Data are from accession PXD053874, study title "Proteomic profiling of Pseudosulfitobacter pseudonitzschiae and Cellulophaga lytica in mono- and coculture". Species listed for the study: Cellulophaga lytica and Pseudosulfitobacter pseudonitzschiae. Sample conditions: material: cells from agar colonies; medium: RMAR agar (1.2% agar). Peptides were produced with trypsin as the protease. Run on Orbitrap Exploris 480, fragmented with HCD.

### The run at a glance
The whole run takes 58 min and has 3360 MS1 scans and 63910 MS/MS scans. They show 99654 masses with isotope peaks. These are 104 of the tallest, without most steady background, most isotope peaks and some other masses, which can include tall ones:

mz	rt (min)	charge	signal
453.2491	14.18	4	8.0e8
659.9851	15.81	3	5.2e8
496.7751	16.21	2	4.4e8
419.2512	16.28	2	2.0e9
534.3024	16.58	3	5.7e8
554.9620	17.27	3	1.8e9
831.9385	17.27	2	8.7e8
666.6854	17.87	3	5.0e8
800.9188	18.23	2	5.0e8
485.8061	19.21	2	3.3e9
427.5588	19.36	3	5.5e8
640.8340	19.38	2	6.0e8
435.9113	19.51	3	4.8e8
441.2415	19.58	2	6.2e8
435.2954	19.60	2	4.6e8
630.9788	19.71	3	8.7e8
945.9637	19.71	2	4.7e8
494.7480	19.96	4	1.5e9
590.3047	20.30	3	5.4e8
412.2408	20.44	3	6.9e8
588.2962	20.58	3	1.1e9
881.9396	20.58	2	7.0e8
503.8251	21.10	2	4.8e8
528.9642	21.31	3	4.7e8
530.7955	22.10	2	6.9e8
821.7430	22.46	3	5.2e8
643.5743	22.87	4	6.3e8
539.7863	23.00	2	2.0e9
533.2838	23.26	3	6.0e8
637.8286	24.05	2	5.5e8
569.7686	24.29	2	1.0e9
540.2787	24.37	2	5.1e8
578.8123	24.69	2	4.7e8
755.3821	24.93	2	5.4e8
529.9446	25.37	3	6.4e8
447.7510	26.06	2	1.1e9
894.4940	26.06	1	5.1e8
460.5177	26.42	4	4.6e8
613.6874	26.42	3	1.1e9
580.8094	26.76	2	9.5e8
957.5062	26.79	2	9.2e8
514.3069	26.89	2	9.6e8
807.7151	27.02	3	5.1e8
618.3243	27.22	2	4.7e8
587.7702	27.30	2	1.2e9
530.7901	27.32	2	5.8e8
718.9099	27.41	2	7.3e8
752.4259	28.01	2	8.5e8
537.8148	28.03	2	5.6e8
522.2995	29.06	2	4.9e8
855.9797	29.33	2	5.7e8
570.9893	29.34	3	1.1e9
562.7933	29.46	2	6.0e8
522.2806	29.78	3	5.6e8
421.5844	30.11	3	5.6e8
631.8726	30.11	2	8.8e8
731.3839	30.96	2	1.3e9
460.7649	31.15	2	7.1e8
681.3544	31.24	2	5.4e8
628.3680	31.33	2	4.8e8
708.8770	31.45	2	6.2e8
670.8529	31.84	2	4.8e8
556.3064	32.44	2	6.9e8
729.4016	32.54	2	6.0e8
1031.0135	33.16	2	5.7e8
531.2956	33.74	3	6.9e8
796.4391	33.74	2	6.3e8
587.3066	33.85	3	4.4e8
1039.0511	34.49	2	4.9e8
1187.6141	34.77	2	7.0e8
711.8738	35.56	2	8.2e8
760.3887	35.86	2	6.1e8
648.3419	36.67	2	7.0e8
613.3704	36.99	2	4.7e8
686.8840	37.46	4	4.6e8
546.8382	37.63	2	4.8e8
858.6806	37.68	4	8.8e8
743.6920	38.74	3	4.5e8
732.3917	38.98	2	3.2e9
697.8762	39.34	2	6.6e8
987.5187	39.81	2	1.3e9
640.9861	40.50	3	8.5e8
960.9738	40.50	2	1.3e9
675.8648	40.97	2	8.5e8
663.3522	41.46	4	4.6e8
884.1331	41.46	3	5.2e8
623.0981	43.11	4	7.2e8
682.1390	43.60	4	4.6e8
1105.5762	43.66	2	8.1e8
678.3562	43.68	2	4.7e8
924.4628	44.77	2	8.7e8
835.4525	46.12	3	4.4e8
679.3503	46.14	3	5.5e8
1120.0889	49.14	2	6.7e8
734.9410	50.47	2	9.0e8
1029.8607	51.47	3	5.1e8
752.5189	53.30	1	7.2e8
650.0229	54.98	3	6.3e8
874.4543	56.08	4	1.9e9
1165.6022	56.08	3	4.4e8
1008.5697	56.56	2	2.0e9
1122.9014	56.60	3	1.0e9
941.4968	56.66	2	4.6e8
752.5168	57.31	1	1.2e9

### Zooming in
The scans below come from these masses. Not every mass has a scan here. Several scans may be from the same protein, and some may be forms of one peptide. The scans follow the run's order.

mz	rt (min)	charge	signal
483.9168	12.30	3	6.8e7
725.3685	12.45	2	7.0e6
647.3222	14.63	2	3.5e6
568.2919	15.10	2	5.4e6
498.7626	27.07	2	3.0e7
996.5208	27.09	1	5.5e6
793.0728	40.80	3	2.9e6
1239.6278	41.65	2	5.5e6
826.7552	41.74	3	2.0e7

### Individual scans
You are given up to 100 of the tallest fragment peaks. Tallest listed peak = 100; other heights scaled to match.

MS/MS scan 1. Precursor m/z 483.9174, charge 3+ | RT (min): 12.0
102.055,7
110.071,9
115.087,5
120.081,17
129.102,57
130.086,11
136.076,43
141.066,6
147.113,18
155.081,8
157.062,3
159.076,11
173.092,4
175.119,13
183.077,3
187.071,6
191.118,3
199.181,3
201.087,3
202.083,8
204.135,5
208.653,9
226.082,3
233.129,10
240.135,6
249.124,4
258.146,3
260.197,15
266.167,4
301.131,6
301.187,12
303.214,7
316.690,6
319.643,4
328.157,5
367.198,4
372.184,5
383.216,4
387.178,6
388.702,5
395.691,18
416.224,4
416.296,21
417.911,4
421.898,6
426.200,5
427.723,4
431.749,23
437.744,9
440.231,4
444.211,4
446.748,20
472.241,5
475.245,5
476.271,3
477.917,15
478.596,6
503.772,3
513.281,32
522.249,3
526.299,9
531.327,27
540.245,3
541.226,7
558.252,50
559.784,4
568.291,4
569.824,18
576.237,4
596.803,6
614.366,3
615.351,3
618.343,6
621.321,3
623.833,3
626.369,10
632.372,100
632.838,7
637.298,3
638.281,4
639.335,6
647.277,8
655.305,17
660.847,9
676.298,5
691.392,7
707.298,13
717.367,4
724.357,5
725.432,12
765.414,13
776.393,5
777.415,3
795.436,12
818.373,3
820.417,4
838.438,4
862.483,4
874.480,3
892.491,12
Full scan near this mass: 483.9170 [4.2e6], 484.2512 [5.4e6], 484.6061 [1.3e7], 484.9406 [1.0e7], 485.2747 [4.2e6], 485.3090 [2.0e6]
Ranked matches: {"GEKENPYTDLKR": 0.99}
Protein: Peptidase M1 membrane alanine aminopeptidase (Celly_1304, F0RH91)
Ion assignments: {"175.12": "y1", "303.21": "y2", "416.30": "y3", "208.65": "y3^2", "531.33": "y4", "266.17": "y4^2", "632.37": "y5", "316.69": "y5^2", "795.44": "y6", "892.49": "y7", "446.75": "y7^2", "503.77": "y8^2", "568.29": "y9^2", "421.90": "y10^3", "187.07": "b2", "444.21": "b4", "558.25": "b5", "655.31": "b6", "328.16": "b6^2", "818.37": "b7", "614.37": "y5-18", "615.35": "y5-17", "874.48": "y7-18", "437.74": "y7-18^2", "426.20": "b4-18", "540.25": "b5-18", "541.23": "b5-17", "637.30": "b6-18", "638.28": "b6-17", "319.64": "b6-17^2", "159.08": "a2", "477.92": "precursor-18^3", "240.14": "internal-EK-18", "258.15": "internal-EK", "102.06": "immonium E", "136.08": "immonium Y"}

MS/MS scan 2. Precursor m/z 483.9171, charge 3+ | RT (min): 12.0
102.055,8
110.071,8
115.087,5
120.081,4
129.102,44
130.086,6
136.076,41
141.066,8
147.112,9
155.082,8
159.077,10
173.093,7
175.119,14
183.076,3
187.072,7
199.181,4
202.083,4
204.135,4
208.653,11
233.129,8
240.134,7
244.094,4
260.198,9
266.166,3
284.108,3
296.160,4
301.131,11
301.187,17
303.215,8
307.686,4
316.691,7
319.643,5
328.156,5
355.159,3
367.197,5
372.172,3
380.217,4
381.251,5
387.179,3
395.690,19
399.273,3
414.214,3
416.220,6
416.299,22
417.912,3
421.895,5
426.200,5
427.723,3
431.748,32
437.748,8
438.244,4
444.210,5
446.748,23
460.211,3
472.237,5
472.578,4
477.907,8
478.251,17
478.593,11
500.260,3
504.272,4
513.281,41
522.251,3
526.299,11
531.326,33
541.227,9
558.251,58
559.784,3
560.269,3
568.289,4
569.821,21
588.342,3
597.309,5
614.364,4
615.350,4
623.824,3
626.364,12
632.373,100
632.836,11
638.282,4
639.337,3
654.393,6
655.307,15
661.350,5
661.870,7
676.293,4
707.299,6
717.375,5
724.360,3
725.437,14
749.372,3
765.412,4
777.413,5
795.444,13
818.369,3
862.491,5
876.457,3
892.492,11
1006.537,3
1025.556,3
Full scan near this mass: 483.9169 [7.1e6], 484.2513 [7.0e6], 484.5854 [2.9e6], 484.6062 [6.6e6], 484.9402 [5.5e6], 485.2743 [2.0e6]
Same precursor as scan 1 and at about the same time. Shared peaks include scan 1's y4^2, y5, y5^2, y6, y7, y7^2, y9^2 and y10^3.
Ranked matches: {"GEKENPYTDLKR": 0.99}
Protein: Peptidase M1 membrane alanine aminopeptidase (Celly_1304, F0RH91)
Ion assignments: {"175.12": "y1", "303.22": "y2", "416.30": "y3", "208.65": "y3^2", "531.33": "y4", "266.17": "y4^2", "632.37": "y5", "316.69": "y5^2", "795.44": "y6", "892.49": "y7", "446.75": "y7^2", "1006.54": "y8", "568.29": "y9^2", "421.90": "y10^3", "187.07": "b2", "444.21": "b4", "558.25": "b5", "655.31": "b6", "328.16": "b6^2", "818.37": "b7", "460.21": "b8^2", "399.27": "y3-17", "614.36": "y5-18", "615.35": "y5-17", "307.69": "y5-18^2", "437.75": "y7-18^2", "559.78": "y9-17^2", "623.82": "y10-17^2", "426.20": "b4-18", "541.23": "b5-17", "638.28": "b6-17", "319.64": "b6-17^2", "159.08": "a2", "244.09": "internal-EN", "102.06": "immonium E", "136.08": "immonium Y"}
Apparently also in the isolation window: EALIYHAKPQPGK (3+, m/z 484.61): y1 147.11, y2 204.14, y3 301.19, y5 526.30, y6 654.39, y7 725.44, y8 862.49, y9 1025.56

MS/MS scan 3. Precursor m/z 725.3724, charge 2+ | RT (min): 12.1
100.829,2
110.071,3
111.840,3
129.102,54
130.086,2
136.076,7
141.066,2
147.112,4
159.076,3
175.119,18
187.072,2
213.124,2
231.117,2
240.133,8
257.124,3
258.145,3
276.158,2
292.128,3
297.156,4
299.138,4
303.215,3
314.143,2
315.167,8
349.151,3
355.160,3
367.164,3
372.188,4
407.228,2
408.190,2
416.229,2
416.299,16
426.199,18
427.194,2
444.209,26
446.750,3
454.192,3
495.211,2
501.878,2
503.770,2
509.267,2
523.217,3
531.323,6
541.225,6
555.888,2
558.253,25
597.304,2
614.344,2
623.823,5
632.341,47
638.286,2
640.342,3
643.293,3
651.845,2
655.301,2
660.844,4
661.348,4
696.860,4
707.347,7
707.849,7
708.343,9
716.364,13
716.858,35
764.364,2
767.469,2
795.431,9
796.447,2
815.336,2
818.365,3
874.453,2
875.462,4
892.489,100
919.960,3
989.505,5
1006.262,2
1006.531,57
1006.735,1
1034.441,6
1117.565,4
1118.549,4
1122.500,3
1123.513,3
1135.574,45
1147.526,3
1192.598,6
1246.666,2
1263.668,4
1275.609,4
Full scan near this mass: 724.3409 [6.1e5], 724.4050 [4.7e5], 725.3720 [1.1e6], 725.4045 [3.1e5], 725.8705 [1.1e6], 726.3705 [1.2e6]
The same neutral mass as scan 1, in a different charge state and at about the same time. Recurring here: scan 1's y1, y2, y3, y4, y6, y7, y7^2 and y8^2.
Ranked matches: {"GEKENPYTDLKR": 0.99}
Protein: Peptidase M1 membrane alanine aminopeptidase (Celly_1304, F0RH91)
Ion assignments: {"175.12": "y1", "303.22": "y2", "416.30": "y3", "531.32": "y4", "795.43": "y6", "892.49": "y7", "446.75": "y7^2", "1006.53": "y8", "503.77": "y8^2", "1135.57": "y9", "1263.67": "y10", "632.34": "y10^2", "696.86": "y11^2", "187.07": "b2", "315.17": "b3", "444.21": "b4", "558.25": "b5", "655.30": "b6", "818.37": "b7", "1034.44": "b9", "1147.53": "b10", "1275.61": "b11", "875.46": "y7-17", "989.51": "y8-17", "1117.57": "y9-18", "1118.55": "y9-17", "623.82": "y10-17^2", "297.16": "b3-18", "426.20": "b4-18", "541.23": "b5-17", "159.08": "a2", "716.36": "precursor-18^2", "716.86": "precursor-17^2", "240.13": "internal-EK-18", "258.15": "internal-EK", "372.19": "internal-KEN", "136.08": "immonium Y"}

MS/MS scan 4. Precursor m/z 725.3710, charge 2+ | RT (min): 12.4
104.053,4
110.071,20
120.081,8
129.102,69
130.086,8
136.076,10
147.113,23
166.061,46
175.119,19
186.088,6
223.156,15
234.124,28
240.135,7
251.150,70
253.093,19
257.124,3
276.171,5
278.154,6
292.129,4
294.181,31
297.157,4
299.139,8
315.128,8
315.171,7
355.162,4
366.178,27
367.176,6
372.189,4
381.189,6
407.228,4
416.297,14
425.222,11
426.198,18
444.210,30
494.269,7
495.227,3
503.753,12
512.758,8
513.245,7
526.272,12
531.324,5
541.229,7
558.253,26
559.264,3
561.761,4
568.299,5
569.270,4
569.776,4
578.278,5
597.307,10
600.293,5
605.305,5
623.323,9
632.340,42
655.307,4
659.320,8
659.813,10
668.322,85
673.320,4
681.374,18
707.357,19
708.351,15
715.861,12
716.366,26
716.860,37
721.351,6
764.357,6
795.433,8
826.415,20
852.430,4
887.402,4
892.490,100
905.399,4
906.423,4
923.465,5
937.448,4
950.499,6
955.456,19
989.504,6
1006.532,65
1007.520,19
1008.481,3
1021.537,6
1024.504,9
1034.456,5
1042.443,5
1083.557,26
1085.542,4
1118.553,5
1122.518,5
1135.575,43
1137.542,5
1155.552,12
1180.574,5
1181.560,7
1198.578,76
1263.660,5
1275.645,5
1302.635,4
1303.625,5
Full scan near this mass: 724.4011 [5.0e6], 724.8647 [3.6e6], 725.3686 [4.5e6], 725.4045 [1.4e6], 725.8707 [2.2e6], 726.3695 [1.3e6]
The same neutral mass as scan 2, in a different charge state and at about the same time. The peaks in common include that scan's b6, y1, y3, y4, y6, y7, y8 and y9^2.
Ranked matches: {"GEKENPYTDLKR": 0.98}
Protein: Peptidase M1 membrane alanine aminopeptidase (Celly_1304, F0RH91)
Ion assignments: {"175.12": "y1", "416.30": "y3", "531.32": "y4", "795.43": "y6", "892.49": "y7", "1006.53": "y8", "1135.58": "y9", "568.30": "y9^2", "1263.66": "y10", "632.34": "y10^2", "315.17": "b3", "444.21": "b4", "558.25": "b5", "655.31": "b6", "1034.46": "b9", "989.50": "y8-17", "1118.55": "y9-17", "297.16": "b3-18", "426.20": "b4-18", "541.23": "b5-17", "716.37": "precursor-18^2", "716.86": "precursor-17^2", "372.19": "internal-KEN", "136.08": "immonium Y"}
Apparently also in the isolation window: IHDKETQATMFK (2+, m/z 724.86): y1 147.11, b2 251.15, y2 294.18, b3 366.18, y3 425.22, b4 494.27, y4 526.27, y5 597.31, y7 826.42, b8 923.47, y8 955.46, b9 1024.50, y9 1083.56, b10 1155.55, y10 1198.58

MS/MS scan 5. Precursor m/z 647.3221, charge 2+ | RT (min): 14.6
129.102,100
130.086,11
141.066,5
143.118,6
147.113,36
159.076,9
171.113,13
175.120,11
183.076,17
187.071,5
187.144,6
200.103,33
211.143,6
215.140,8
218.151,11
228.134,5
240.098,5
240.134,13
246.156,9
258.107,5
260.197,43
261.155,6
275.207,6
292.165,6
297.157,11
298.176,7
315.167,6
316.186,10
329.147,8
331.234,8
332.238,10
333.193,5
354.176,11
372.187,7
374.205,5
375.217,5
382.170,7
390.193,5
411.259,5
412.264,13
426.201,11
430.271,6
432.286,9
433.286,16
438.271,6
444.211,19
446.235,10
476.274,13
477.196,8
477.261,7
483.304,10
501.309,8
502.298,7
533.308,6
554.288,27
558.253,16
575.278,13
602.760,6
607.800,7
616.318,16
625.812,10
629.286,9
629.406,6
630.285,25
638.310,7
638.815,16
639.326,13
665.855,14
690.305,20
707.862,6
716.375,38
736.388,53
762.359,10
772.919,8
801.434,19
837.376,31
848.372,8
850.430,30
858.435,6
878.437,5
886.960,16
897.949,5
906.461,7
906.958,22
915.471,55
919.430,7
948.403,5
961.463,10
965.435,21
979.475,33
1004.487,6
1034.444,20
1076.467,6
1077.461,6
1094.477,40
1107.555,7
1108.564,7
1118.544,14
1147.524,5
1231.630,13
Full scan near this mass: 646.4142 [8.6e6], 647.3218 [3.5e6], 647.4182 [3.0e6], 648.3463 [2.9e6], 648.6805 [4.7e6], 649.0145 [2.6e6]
Relative to scan 4, this peptide measures about 156.10 Da lighter. The peaks in common include that scan's b3, b4, b5 and b9. Shifted by that mass: scan 4's y3 to 260.20 (y2 here), y6 to 639.33 (y5 here), y7 to 736.39 (y6 here), y8 to 850.43 (y7 here), y9 to 979.48 (y8 here).
Ranked matches: {"GEKENPYTDLK": 0.99}
Protein: Peptidase M1 membrane alanine aminopeptidase (Celly_1304, F0RH91)
Ion assignments: {"147.11": "y1", "260.20": "y2", "476.27": "y4", "639.33": "y5", "736.39": "y6", "850.43": "y7", "979.48": "y8", "1107.56": "y9", "554.29": "y9^2", "187.07": "b2", "315.17": "b3", "444.21": "b4", "558.25": "b5", "1034.44": "b9", "1147.52": "b10", "129.10": "y1-18", "130.09": "y1-17", "961.46": "y8-18", "297.16": "b3-18", "426.20": "b4-18", "159.08": "a2", "638.31": "precursor-18^2", "638.82": "precursor-17^2", "354.18": "internal-KEN-18", "372.19": "internal-KEN", "477.20": "internal-PYTD", "1108.56": "y9 isotope"}
Apparently also in the isolation window: AQEQFDEAEAR (2+, m/z 647.29): y1 175.12, b2 200.10, y2 246.16, b3 329.15, y4 446.24, y5 575.28, y6 690.31, y7 837.38, y8 965.44, y9 1094.48

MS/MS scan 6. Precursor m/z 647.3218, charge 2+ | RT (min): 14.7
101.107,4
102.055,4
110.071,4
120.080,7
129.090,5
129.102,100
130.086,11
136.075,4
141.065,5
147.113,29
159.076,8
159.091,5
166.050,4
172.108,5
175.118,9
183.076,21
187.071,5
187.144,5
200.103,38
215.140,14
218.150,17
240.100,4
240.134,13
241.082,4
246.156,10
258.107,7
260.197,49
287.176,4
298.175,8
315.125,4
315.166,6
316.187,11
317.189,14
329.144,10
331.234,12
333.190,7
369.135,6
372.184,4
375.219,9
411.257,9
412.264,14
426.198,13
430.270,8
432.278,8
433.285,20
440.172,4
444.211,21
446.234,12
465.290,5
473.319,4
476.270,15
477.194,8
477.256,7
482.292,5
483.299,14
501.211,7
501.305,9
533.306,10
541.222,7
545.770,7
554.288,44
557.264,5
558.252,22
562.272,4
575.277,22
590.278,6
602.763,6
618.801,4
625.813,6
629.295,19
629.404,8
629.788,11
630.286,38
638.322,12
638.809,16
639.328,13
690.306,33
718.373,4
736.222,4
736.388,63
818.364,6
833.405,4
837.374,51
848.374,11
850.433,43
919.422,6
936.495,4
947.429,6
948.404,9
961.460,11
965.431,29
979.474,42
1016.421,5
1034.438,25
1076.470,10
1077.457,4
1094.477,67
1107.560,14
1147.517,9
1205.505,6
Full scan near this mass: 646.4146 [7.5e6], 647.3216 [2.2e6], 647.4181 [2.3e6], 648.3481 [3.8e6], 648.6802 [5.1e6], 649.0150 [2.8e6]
The same precursor as scan 5 and at about the same time. The peaks in common include scan 5's y2, y4, y5, y6, y7, y8, y9 and y9^2.
Ranked matches: {"GEKENPYTDLK": 0.99}
Protein: Peptidase M1 membrane alanine aminopeptidase (Celly_1304, F0RH91)
Ion assignments: {"147.11": "y1", "260.20": "y2", "375.22": "y3", "476.27": "y4", "639.33": "y5", "736.39": "y6", "850.43": "y7", "979.47": "y8", "1107.56": "y9", "554.29": "y9^2", "618.80": "y10^2", "187.07": "b2", "315.17": "b3", "444.21": "b4", "558.25": "b5", "818.36": "b7", "919.42": "b8", "1034.44": "b9", "1147.52": "b10", "129.10": "y1-18", "130.09": "y1-17", "718.37": "y6-18", "833.41": "y7-17", "961.46": "y8-18", "545.77": "y9-17^2", "426.20": "b4-18", "541.22": "b5-17", "1016.42": "b9-18", "159.08": "a2", "287.18": "a3", "638.32": "precursor-18^2", "638.81": "precursor-17^2", "477.19": "internal-PYTD", "590.28": "internal-PYTDL", "101.11": "immonium K", "102.06": "immonium E", "136.08": "immonium Y"}
Apparently also in the isolation window: AQEQFDEAEAR (2+, m/z 647.29): y1 175.12, b2 200.10, y2 246.16, b3 329.14, y4 446.23, y5 575.28, y6 690.31, y7 837.37, y8 965.43, y9 1094.48

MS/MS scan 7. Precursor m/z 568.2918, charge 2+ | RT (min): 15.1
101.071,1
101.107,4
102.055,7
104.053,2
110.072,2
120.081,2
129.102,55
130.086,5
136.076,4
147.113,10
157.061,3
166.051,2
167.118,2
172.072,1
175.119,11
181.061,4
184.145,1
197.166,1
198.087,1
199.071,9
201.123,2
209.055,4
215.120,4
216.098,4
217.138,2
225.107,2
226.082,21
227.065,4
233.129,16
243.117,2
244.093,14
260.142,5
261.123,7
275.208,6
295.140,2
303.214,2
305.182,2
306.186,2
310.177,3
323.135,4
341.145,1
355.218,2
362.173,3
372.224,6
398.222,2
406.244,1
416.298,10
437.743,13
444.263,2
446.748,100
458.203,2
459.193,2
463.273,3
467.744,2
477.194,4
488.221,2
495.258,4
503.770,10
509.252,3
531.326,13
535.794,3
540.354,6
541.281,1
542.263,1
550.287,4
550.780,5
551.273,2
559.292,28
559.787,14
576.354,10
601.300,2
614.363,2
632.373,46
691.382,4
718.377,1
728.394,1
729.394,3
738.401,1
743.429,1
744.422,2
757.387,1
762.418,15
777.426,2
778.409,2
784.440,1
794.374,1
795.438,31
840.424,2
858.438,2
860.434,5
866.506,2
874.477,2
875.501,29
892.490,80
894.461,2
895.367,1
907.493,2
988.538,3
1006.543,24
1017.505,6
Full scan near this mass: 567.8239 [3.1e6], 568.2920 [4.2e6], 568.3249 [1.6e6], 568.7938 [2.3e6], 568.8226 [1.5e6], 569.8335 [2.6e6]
Relative to scan 4, this peptide measures about 314.16 Da lighter. Shared peaks include scan 4's y1, y3, y4, y6 and y7. Shifted by that mass: scan 4's b5 to 244.09 (b2 here), b6 to 341.15 (b3 here).
Ranked matches: {"ENPYTDLKR": 0.99}
Protein: Peptidase M1 membrane alanine aminopeptidase (Celly_1304, F0RH91)
Ion assignments: {"175.12": "y1", "303.21": "y2", "416.30": "y3", "531.33": "y4", "632.37": "y5", "795.44": "y6", "398.22": "y6^2", "892.49": "y7", "446.75": "y7^2", "503.77": "y8^2", "244.09": "b2", "341.15": "b3", "614.36": "y5-18", "777.43": "y6-18", "778.41": "y6-17", "874.48": "y7-18", "437.74": "y7-18^2", "495.26": "y8-17^2", "226.08": "b2-18", "227.07": "b2-17", "323.14": "b3-18", "102.06": "a1", "216.10": "a2", "559.29": "precursor-18^2", "233.13": "internal-PY-28", "261.12": "internal-PY", "362.17": "internal-PYT", "718.38": "internal-PYTDLK", "101.11": "immonium K", "136.08": "immonium Y"}

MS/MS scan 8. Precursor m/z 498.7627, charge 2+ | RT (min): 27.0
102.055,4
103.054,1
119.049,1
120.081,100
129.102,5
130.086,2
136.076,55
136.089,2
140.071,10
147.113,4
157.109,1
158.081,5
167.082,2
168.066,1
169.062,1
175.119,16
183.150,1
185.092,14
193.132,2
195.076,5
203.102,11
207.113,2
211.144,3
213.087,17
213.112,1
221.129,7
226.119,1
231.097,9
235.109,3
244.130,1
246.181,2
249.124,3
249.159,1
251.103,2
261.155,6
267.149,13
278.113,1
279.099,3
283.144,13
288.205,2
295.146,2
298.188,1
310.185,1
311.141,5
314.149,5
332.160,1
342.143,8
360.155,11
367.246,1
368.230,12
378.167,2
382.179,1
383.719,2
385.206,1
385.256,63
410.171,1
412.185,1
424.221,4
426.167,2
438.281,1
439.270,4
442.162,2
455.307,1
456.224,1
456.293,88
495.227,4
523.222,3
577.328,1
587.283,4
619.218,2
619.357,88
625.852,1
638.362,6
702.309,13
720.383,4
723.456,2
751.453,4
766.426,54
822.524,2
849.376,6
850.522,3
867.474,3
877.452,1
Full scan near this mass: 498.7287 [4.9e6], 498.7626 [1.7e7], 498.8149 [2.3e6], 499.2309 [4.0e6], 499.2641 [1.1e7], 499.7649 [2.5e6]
Ranked matches: {"ETFYAPLR": 0.99}
Protein: Peptidase M1 membrane alanine aminopeptidase (Celly_1304, F0RH91)
Ion assignments: {"175.12": "y1", "288.21": "y2", "385.26": "y3", "456.29": "y4", "619.36": "y5", "310.19": "y5^2", "766.43": "y6", "383.72": "y6^2", "867.47": "y7", "231.10": "b2", "378.17": "b3", "157.11": "y1-18", "367.25": "y3-18", "368.23": "y3-17", "438.28": "y4-18", "439.27": "y4-17", "213.09": "b2-18", "360.16": "b3-18", "523.22": "b4-18", "102.06": "a1", "203.10": "a2", "183.15": "internal-PL-28", "207.11": "internal-YA-28", "211.14": "internal-PL", "221.13": "internal-TF-28", "235.11": "internal-YA", "249.12": "internal-TF", "283.14": "internal-FY-28", "311.14": "internal-FY", "332.16": "internal-YAP", "382.18": "internal-FYA", "412.19": "internal-TFY", "120.08": "immonium F", "136.08": "immonium Y"}
Apparently also in the isolation window: FFDYYNK (2+, m/z 498.73): y1 147.11, y2 261.16, b2 295.15, b3 410.17, y3 424.22, y4 587.28, y5 702.31, y6 849.38

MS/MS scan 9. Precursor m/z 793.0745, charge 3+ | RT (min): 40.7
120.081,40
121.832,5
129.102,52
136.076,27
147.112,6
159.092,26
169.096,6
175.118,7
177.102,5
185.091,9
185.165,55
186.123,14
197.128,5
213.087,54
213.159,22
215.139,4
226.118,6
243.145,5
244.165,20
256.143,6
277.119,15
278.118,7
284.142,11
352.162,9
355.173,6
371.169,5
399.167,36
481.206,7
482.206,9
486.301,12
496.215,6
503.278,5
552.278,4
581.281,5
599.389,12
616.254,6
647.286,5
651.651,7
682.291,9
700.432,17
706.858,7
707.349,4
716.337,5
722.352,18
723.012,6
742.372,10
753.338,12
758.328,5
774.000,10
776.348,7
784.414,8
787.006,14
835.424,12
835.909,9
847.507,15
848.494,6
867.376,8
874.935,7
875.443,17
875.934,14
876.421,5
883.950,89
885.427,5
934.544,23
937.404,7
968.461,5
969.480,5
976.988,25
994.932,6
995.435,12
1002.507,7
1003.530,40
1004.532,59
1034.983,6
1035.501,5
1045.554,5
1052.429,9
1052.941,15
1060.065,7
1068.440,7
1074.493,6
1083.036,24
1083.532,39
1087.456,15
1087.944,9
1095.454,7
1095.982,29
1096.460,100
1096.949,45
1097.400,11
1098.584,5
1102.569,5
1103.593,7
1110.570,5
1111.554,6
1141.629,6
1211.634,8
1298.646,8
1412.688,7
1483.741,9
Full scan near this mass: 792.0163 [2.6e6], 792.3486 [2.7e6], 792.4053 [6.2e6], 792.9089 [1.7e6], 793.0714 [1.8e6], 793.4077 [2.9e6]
Ranked matches: {"VLPDWPWANSNYSFTINKPK": 0.99}
Protein: Peptidase M1 membrane alanine aminopeptidase (Celly_1304, F0RH91)
Ion assignments: {"147.11": "y1", "244.17": "y2", "486.30": "y4", "599.39": "y5", "700.43": "y6", "847.51": "y7", "934.54": "y8", "1211.63": "y10", "706.86": "y12^2", "1483.74": "y13", "742.37": "y13^2", "835.42": "y14^2", "883.95": "y15^2", "976.99": "y16^2", "1083.04": "y18^2", "722.35": "y18^3", "213.16": "b2", "129.10": "y1-18", "874.94": "y15-18^2", "875.44": "y15-17^2", "968.46": "y16-17^2", "1074.49": "y18-17^2", "185.17": "a2", "399.17": "internal-PDW", "496.22": "internal-PDWP", "753.34": "internal-PDWPWA", "120.08": "immonium F", "136.08": "immonium Y", "159.09": "immonium W", "1083.53": "y18^2 isotope"}

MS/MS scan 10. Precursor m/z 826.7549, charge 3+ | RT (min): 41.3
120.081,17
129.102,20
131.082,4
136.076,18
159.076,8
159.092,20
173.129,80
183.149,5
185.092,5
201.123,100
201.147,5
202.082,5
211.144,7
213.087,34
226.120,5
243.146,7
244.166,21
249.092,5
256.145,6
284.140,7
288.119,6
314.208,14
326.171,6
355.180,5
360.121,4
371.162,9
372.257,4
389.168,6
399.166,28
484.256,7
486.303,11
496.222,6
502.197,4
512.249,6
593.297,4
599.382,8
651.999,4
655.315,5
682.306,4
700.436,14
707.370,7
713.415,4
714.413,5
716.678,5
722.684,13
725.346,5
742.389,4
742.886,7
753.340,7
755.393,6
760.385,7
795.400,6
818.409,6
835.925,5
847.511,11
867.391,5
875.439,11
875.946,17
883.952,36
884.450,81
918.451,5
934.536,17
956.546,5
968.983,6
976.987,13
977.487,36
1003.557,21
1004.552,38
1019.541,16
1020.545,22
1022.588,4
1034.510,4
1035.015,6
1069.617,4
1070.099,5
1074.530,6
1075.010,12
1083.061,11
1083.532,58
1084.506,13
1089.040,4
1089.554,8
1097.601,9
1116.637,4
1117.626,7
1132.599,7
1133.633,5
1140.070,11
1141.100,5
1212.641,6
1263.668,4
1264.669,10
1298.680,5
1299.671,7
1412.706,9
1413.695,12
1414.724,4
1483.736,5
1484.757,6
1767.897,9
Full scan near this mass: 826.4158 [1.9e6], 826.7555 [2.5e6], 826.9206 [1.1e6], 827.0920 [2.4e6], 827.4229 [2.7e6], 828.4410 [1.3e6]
Compared with scan 9, this peptide measures about 101.04 Da heavier. Recurring here: scan 9's y5, y6, y7, y8, y13, y13^2, y15^2 and y16^2. Moved by the same mass: that scan's b2 to 314.21 (b3 here).
Ranked matches: {"TVLPDWPWANSNYSFTINKPK": 0.99}
Protein: Peptidase M1 membrane alanine aminopeptidase (Celly_1304, F0RH91)
Ion assignments: {"244.17": "y2", "372.26": "y3", "486.30": "y4", "599.38": "y5", "700.44": "y6", "847.51": "y7", "934.54": "y8", "1097.60": "y9", "1298.68": "y11", "1412.71": "y12", "1483.74": "y13", "742.39": "y13^2", "883.95": "y15^2", "976.99": "y16^2", "1034.51": "y17^2", "201.12": "b2", "314.21": "b3", "129.10": "y1-18", "875.44": "y15-17^2", "1074.53": "y18-17^2", "977.49": "b8-18", "173.13": "a2", "326.17": "internal-LPD", "355.18": "internal-PWA", "399.17": "internal-PDW", "496.22": "internal-PDWP", "512.25": "internal-LPDW", "753.34": "internal-PDWPWA", "120.08": "immonium F", "136.08": "immonium Y", "159.09": "immonium W", "742.89": "y13^2 isotope", "875.95": "y15-17^2 isotope", "1035.02": "y17^2 isotope"}

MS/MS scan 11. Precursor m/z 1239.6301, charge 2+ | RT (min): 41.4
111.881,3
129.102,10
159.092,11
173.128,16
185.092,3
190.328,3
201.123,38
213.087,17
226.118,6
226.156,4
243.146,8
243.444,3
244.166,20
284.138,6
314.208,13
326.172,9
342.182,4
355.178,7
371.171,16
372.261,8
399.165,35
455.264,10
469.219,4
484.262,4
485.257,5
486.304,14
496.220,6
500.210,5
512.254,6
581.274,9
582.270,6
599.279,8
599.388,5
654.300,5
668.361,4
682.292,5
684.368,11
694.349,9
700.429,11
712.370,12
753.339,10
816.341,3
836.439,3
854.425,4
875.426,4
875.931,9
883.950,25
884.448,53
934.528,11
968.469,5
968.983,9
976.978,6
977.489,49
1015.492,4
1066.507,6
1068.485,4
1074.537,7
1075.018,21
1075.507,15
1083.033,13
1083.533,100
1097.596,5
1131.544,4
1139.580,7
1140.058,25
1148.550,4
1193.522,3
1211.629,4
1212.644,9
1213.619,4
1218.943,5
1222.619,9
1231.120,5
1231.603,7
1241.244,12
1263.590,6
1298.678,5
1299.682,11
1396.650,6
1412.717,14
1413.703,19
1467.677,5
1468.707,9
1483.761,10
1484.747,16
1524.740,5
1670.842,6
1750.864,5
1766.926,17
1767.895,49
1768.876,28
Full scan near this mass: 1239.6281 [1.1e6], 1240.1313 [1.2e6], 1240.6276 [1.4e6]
The same neutral mass as scan 10, at another charge and at about the same time. The peaks in common include scan 10's y6, y8, y9, y11, y12, y13, y15^2 and y16^2.
Ranked matches: {"TVLPDWPWANSNYSFTINKPK": 0.99}
Protein: Peptidase M1 membrane alanine aminopeptidase (Celly_1304, F0RH91)
Ion assignments: {"244.17": "y2", "372.26": "y3", "486.30": "y4", "599.39": "y5", "700.43": "y6", "934.53": "y8", "1097.60": "y9", "1211.63": "y10", "1298.68": "y11", "1412.72": "y12", "1483.76": "y13", "883.95": "y15^2", "976.98": "y16^2", "1083.03": "y18^2", "1139.58": "y19^2", "201.12": "b2", "314.21": "b3", "712.37": "b6", "129.10": "y1-18", "226.16": "y2-18", "875.43": "y15-17^2", "968.47": "y16-17^2", "694.35": "b6-18", "977.49": "b8-18", "173.13": "a2", "684.37": "a6", "1231.12": "precursor-17^2", "326.17": "internal-LPD", "355.18": "internal-PWA", "399.17": "internal-PDW", "469.22": "internal-PWAN", "496.22": "internal-PDWP", "512.25": "internal-LPDW", "753.34": "internal-PDWPWA", "159.09": "immonium W", "884.45": "y15^2 isotope"}

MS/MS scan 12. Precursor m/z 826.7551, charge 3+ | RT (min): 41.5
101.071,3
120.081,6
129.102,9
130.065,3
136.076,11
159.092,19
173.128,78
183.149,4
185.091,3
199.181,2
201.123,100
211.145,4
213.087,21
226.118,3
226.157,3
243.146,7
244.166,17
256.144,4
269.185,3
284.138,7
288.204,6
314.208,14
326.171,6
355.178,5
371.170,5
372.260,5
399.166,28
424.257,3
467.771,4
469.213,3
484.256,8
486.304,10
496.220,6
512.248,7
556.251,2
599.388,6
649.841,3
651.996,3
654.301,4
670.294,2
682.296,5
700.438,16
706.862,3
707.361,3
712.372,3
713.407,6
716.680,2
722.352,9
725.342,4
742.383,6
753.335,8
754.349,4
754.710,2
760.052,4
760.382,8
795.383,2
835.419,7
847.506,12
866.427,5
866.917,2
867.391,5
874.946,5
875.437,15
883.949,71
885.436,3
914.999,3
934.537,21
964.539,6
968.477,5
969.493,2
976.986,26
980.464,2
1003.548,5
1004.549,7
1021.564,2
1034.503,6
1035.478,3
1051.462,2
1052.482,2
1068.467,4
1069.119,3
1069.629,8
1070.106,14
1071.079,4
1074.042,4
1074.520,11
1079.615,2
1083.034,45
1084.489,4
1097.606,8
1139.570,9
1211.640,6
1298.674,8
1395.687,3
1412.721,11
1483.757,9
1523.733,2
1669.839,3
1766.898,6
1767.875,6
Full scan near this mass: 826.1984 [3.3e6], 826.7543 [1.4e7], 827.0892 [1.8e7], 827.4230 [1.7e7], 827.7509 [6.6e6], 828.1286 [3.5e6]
Same precursor as scan 10 and at about the same time. Recurring here: scan 10's y9, y11, y12, y13, y13^2, y15^2, y16^2 and y17^2.
Ranked matches: {"TVLPDWPWANSNYSFTINKPK": 0.99}
Protein: Peptidase M1 membrane alanine aminopeptidase (Celly_1304, F0RH91)
Ion assignments: {"244.17": "y2", "372.26": "y3", "486.30": "y4", "599.39": "y5", "700.44": "y6", "847.51": "y7", "424.26": "y7^2", "934.54": "y8", "467.77": "y8^2", "1097.61": "y9", "1211.64": "y10", "1298.67": "y11", "649.84": "y11^2", "1412.72": "y12", "706.86": "y12^2", "1483.76": "y13", "742.38": "y13^2", "1669.84": "y14", "835.42": "y14^2", "1766.90": "y15", "883.95": "y15^2", "976.99": "y16^2", "1034.50": "y17^2", "1083.03": "y18^2", "722.35": "y18^3", "1139.57": "y19^2", "760.05": "y19^3", "201.12": "b2", "314.21": "b3", "712.37": "b6", "129.10": "y1-18", "226.16": "y2-18", "1395.69": "y12-17", "874.95": "y15-18^2", "875.44": "y15-17^2", "968.48": "y16-17^2", "1074.52": "y18-17^2", "173.13": "a2", "183.15": "internal-LP-28", "185.09": "internal-PD-28", "211.15": "internal-LP", "213.09": "internal-PD", "243.15": "internal-NK", "256.14": "internal-WP-28", "284.14": "internal-WP", "326.17": "internal-LPD", "355.18": "internal-PWA", "399.17": "internal-PDW", "496.22": "internal-PDWP", "512.25": "internal-LPDW", "556.25": "internal-PWANS", "670.29": "internal-PWANSN", "682.30": "internal-PDWPW", "753.34": "internal-PDWPWA", "120.08": "immonium F", "136.08": "immonium Y", "159.09": "immonium W", "707.36": "y12^2 isotope", "760.38": "y19^3 isotope"}

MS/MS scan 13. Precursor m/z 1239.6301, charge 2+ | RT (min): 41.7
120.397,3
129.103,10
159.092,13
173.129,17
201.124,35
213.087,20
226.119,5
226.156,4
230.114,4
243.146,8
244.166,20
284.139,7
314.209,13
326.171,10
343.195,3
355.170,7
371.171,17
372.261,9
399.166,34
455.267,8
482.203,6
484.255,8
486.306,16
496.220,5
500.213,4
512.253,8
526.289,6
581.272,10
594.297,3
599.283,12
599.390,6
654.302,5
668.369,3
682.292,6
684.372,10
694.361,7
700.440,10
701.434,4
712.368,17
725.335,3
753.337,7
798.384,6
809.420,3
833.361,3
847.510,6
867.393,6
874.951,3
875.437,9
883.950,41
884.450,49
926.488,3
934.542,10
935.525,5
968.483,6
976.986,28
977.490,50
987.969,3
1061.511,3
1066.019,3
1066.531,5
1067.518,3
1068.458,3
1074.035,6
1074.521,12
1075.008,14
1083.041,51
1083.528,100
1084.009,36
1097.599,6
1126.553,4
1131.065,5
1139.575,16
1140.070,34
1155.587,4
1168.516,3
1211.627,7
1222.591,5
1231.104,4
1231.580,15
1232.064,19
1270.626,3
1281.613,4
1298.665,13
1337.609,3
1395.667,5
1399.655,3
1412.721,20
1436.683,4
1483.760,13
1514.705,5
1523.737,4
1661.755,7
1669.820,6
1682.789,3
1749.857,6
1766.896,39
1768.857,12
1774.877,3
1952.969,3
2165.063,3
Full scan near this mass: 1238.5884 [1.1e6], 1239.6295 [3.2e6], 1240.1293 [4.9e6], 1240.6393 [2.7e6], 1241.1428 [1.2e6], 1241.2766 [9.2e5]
Same precursor as scan 11 and at about the same time. The peaks in common include that scan's y10, y11, y12, y13, y15^2, y16^2, y18^2 and y19^2.
Ranked matches: {"TVLPDWPWANSNYSFTINKPK": 0.99}
Protein: Peptidase M1 membrane alanine aminopeptidase (Celly_1304, F0RH91)
Ion assignments: {"244.17": "y2", "372.26": "y3", "486.31": "y4", "599.39": "y5", "700.44": "y6", "847.51": "y7", "934.54": "y8", "1097.60": "y9", "1211.63": "y10", "1298.67": "y11", "1412.72": "y12", "1483.76": "y13", "1669.82": "y14", "1766.90": "y15", "883.95": "y15^2", "1952.97": "y16", "976.99": "y16^2", "2165.06": "y18", "1083.04": "y18^2", "1139.58": "y19^2", "201.12": "b2", "314.21": "b3", "526.29": "b5", "712.37": "b6", "809.42": "b7", "1066.53": "b9", "129.10": "y1-18", "226.16": "y2-18", "1749.86": "y15-17", "874.95": "y15-18^2", "875.44": "y15-17^2", "968.48": "y16-17^2", "1074.04": "y18-18^2", "1074.52": "y18-17^2", "1131.07": "y19-17^2", "694.36": "b6-18", "977.49": "b8-18", "173.13": "a2", "684.37": "a6", "1231.10": "precursor-17^2", "213.09": "internal-PD", "243.15": "internal-NK", "284.14": "internal-WP", "326.17": "internal-LPD", "399.17": "internal-PDW", "496.22": "internal-PDWP", "512.25": "internal-LPDW", "753.34": "internal-PDWPWA", "159.09": "immonium W", "884.45": "y15^2 isotope", "1140.07": "y19^2 isotope"}

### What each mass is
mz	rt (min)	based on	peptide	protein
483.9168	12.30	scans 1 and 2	GEKENPYTDLKR	Peptidase M1 membrane alanine aminopeptidase (F0RH91)
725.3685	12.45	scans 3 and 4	GEKENPYTDLKR	Peptidase M1 membrane alanine aminopeptidase (F0RH91)
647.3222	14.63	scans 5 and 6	GEKENPYTDLK	Peptidase M1 membrane alanine aminopeptidase (F0RH91)
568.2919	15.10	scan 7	ENPYTDLKR	Peptidase M1 membrane alanine aminopeptidase (F0RH91)
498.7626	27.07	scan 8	ETFYAPLR	Peptidase M1 membrane alanine aminopeptidase (F0RH91)
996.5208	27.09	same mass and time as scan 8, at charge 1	ETFYAPLR	Peptidase M1 membrane alanine aminopeptidase (F0RH91)
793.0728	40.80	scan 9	VLPDWPWANSNYSFTINKPK	Peptidase M1 membrane alanine aminopeptidase (F0RH91)
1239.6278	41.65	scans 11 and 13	TVLPDWPWANSNYSFTINKPK	Peptidase M1 membrane alanine aminopeptidase (F0RH91)
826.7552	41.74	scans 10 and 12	TVLPDWPWANSNYSFTINKPK	Peptidase M1 membrane alanine aminopeptidase (F0RH91)

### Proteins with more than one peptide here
- Scans 1, 2, 3, 4, 5, 6, 7, 8, 9, 10, 11, 12 and 13: 6 peptides of Peptidase M1 membrane alanine aminopeptidase (Celly_1304, F0RH91). These scans cover residues 549-556 and 560-592 of its 619 residues.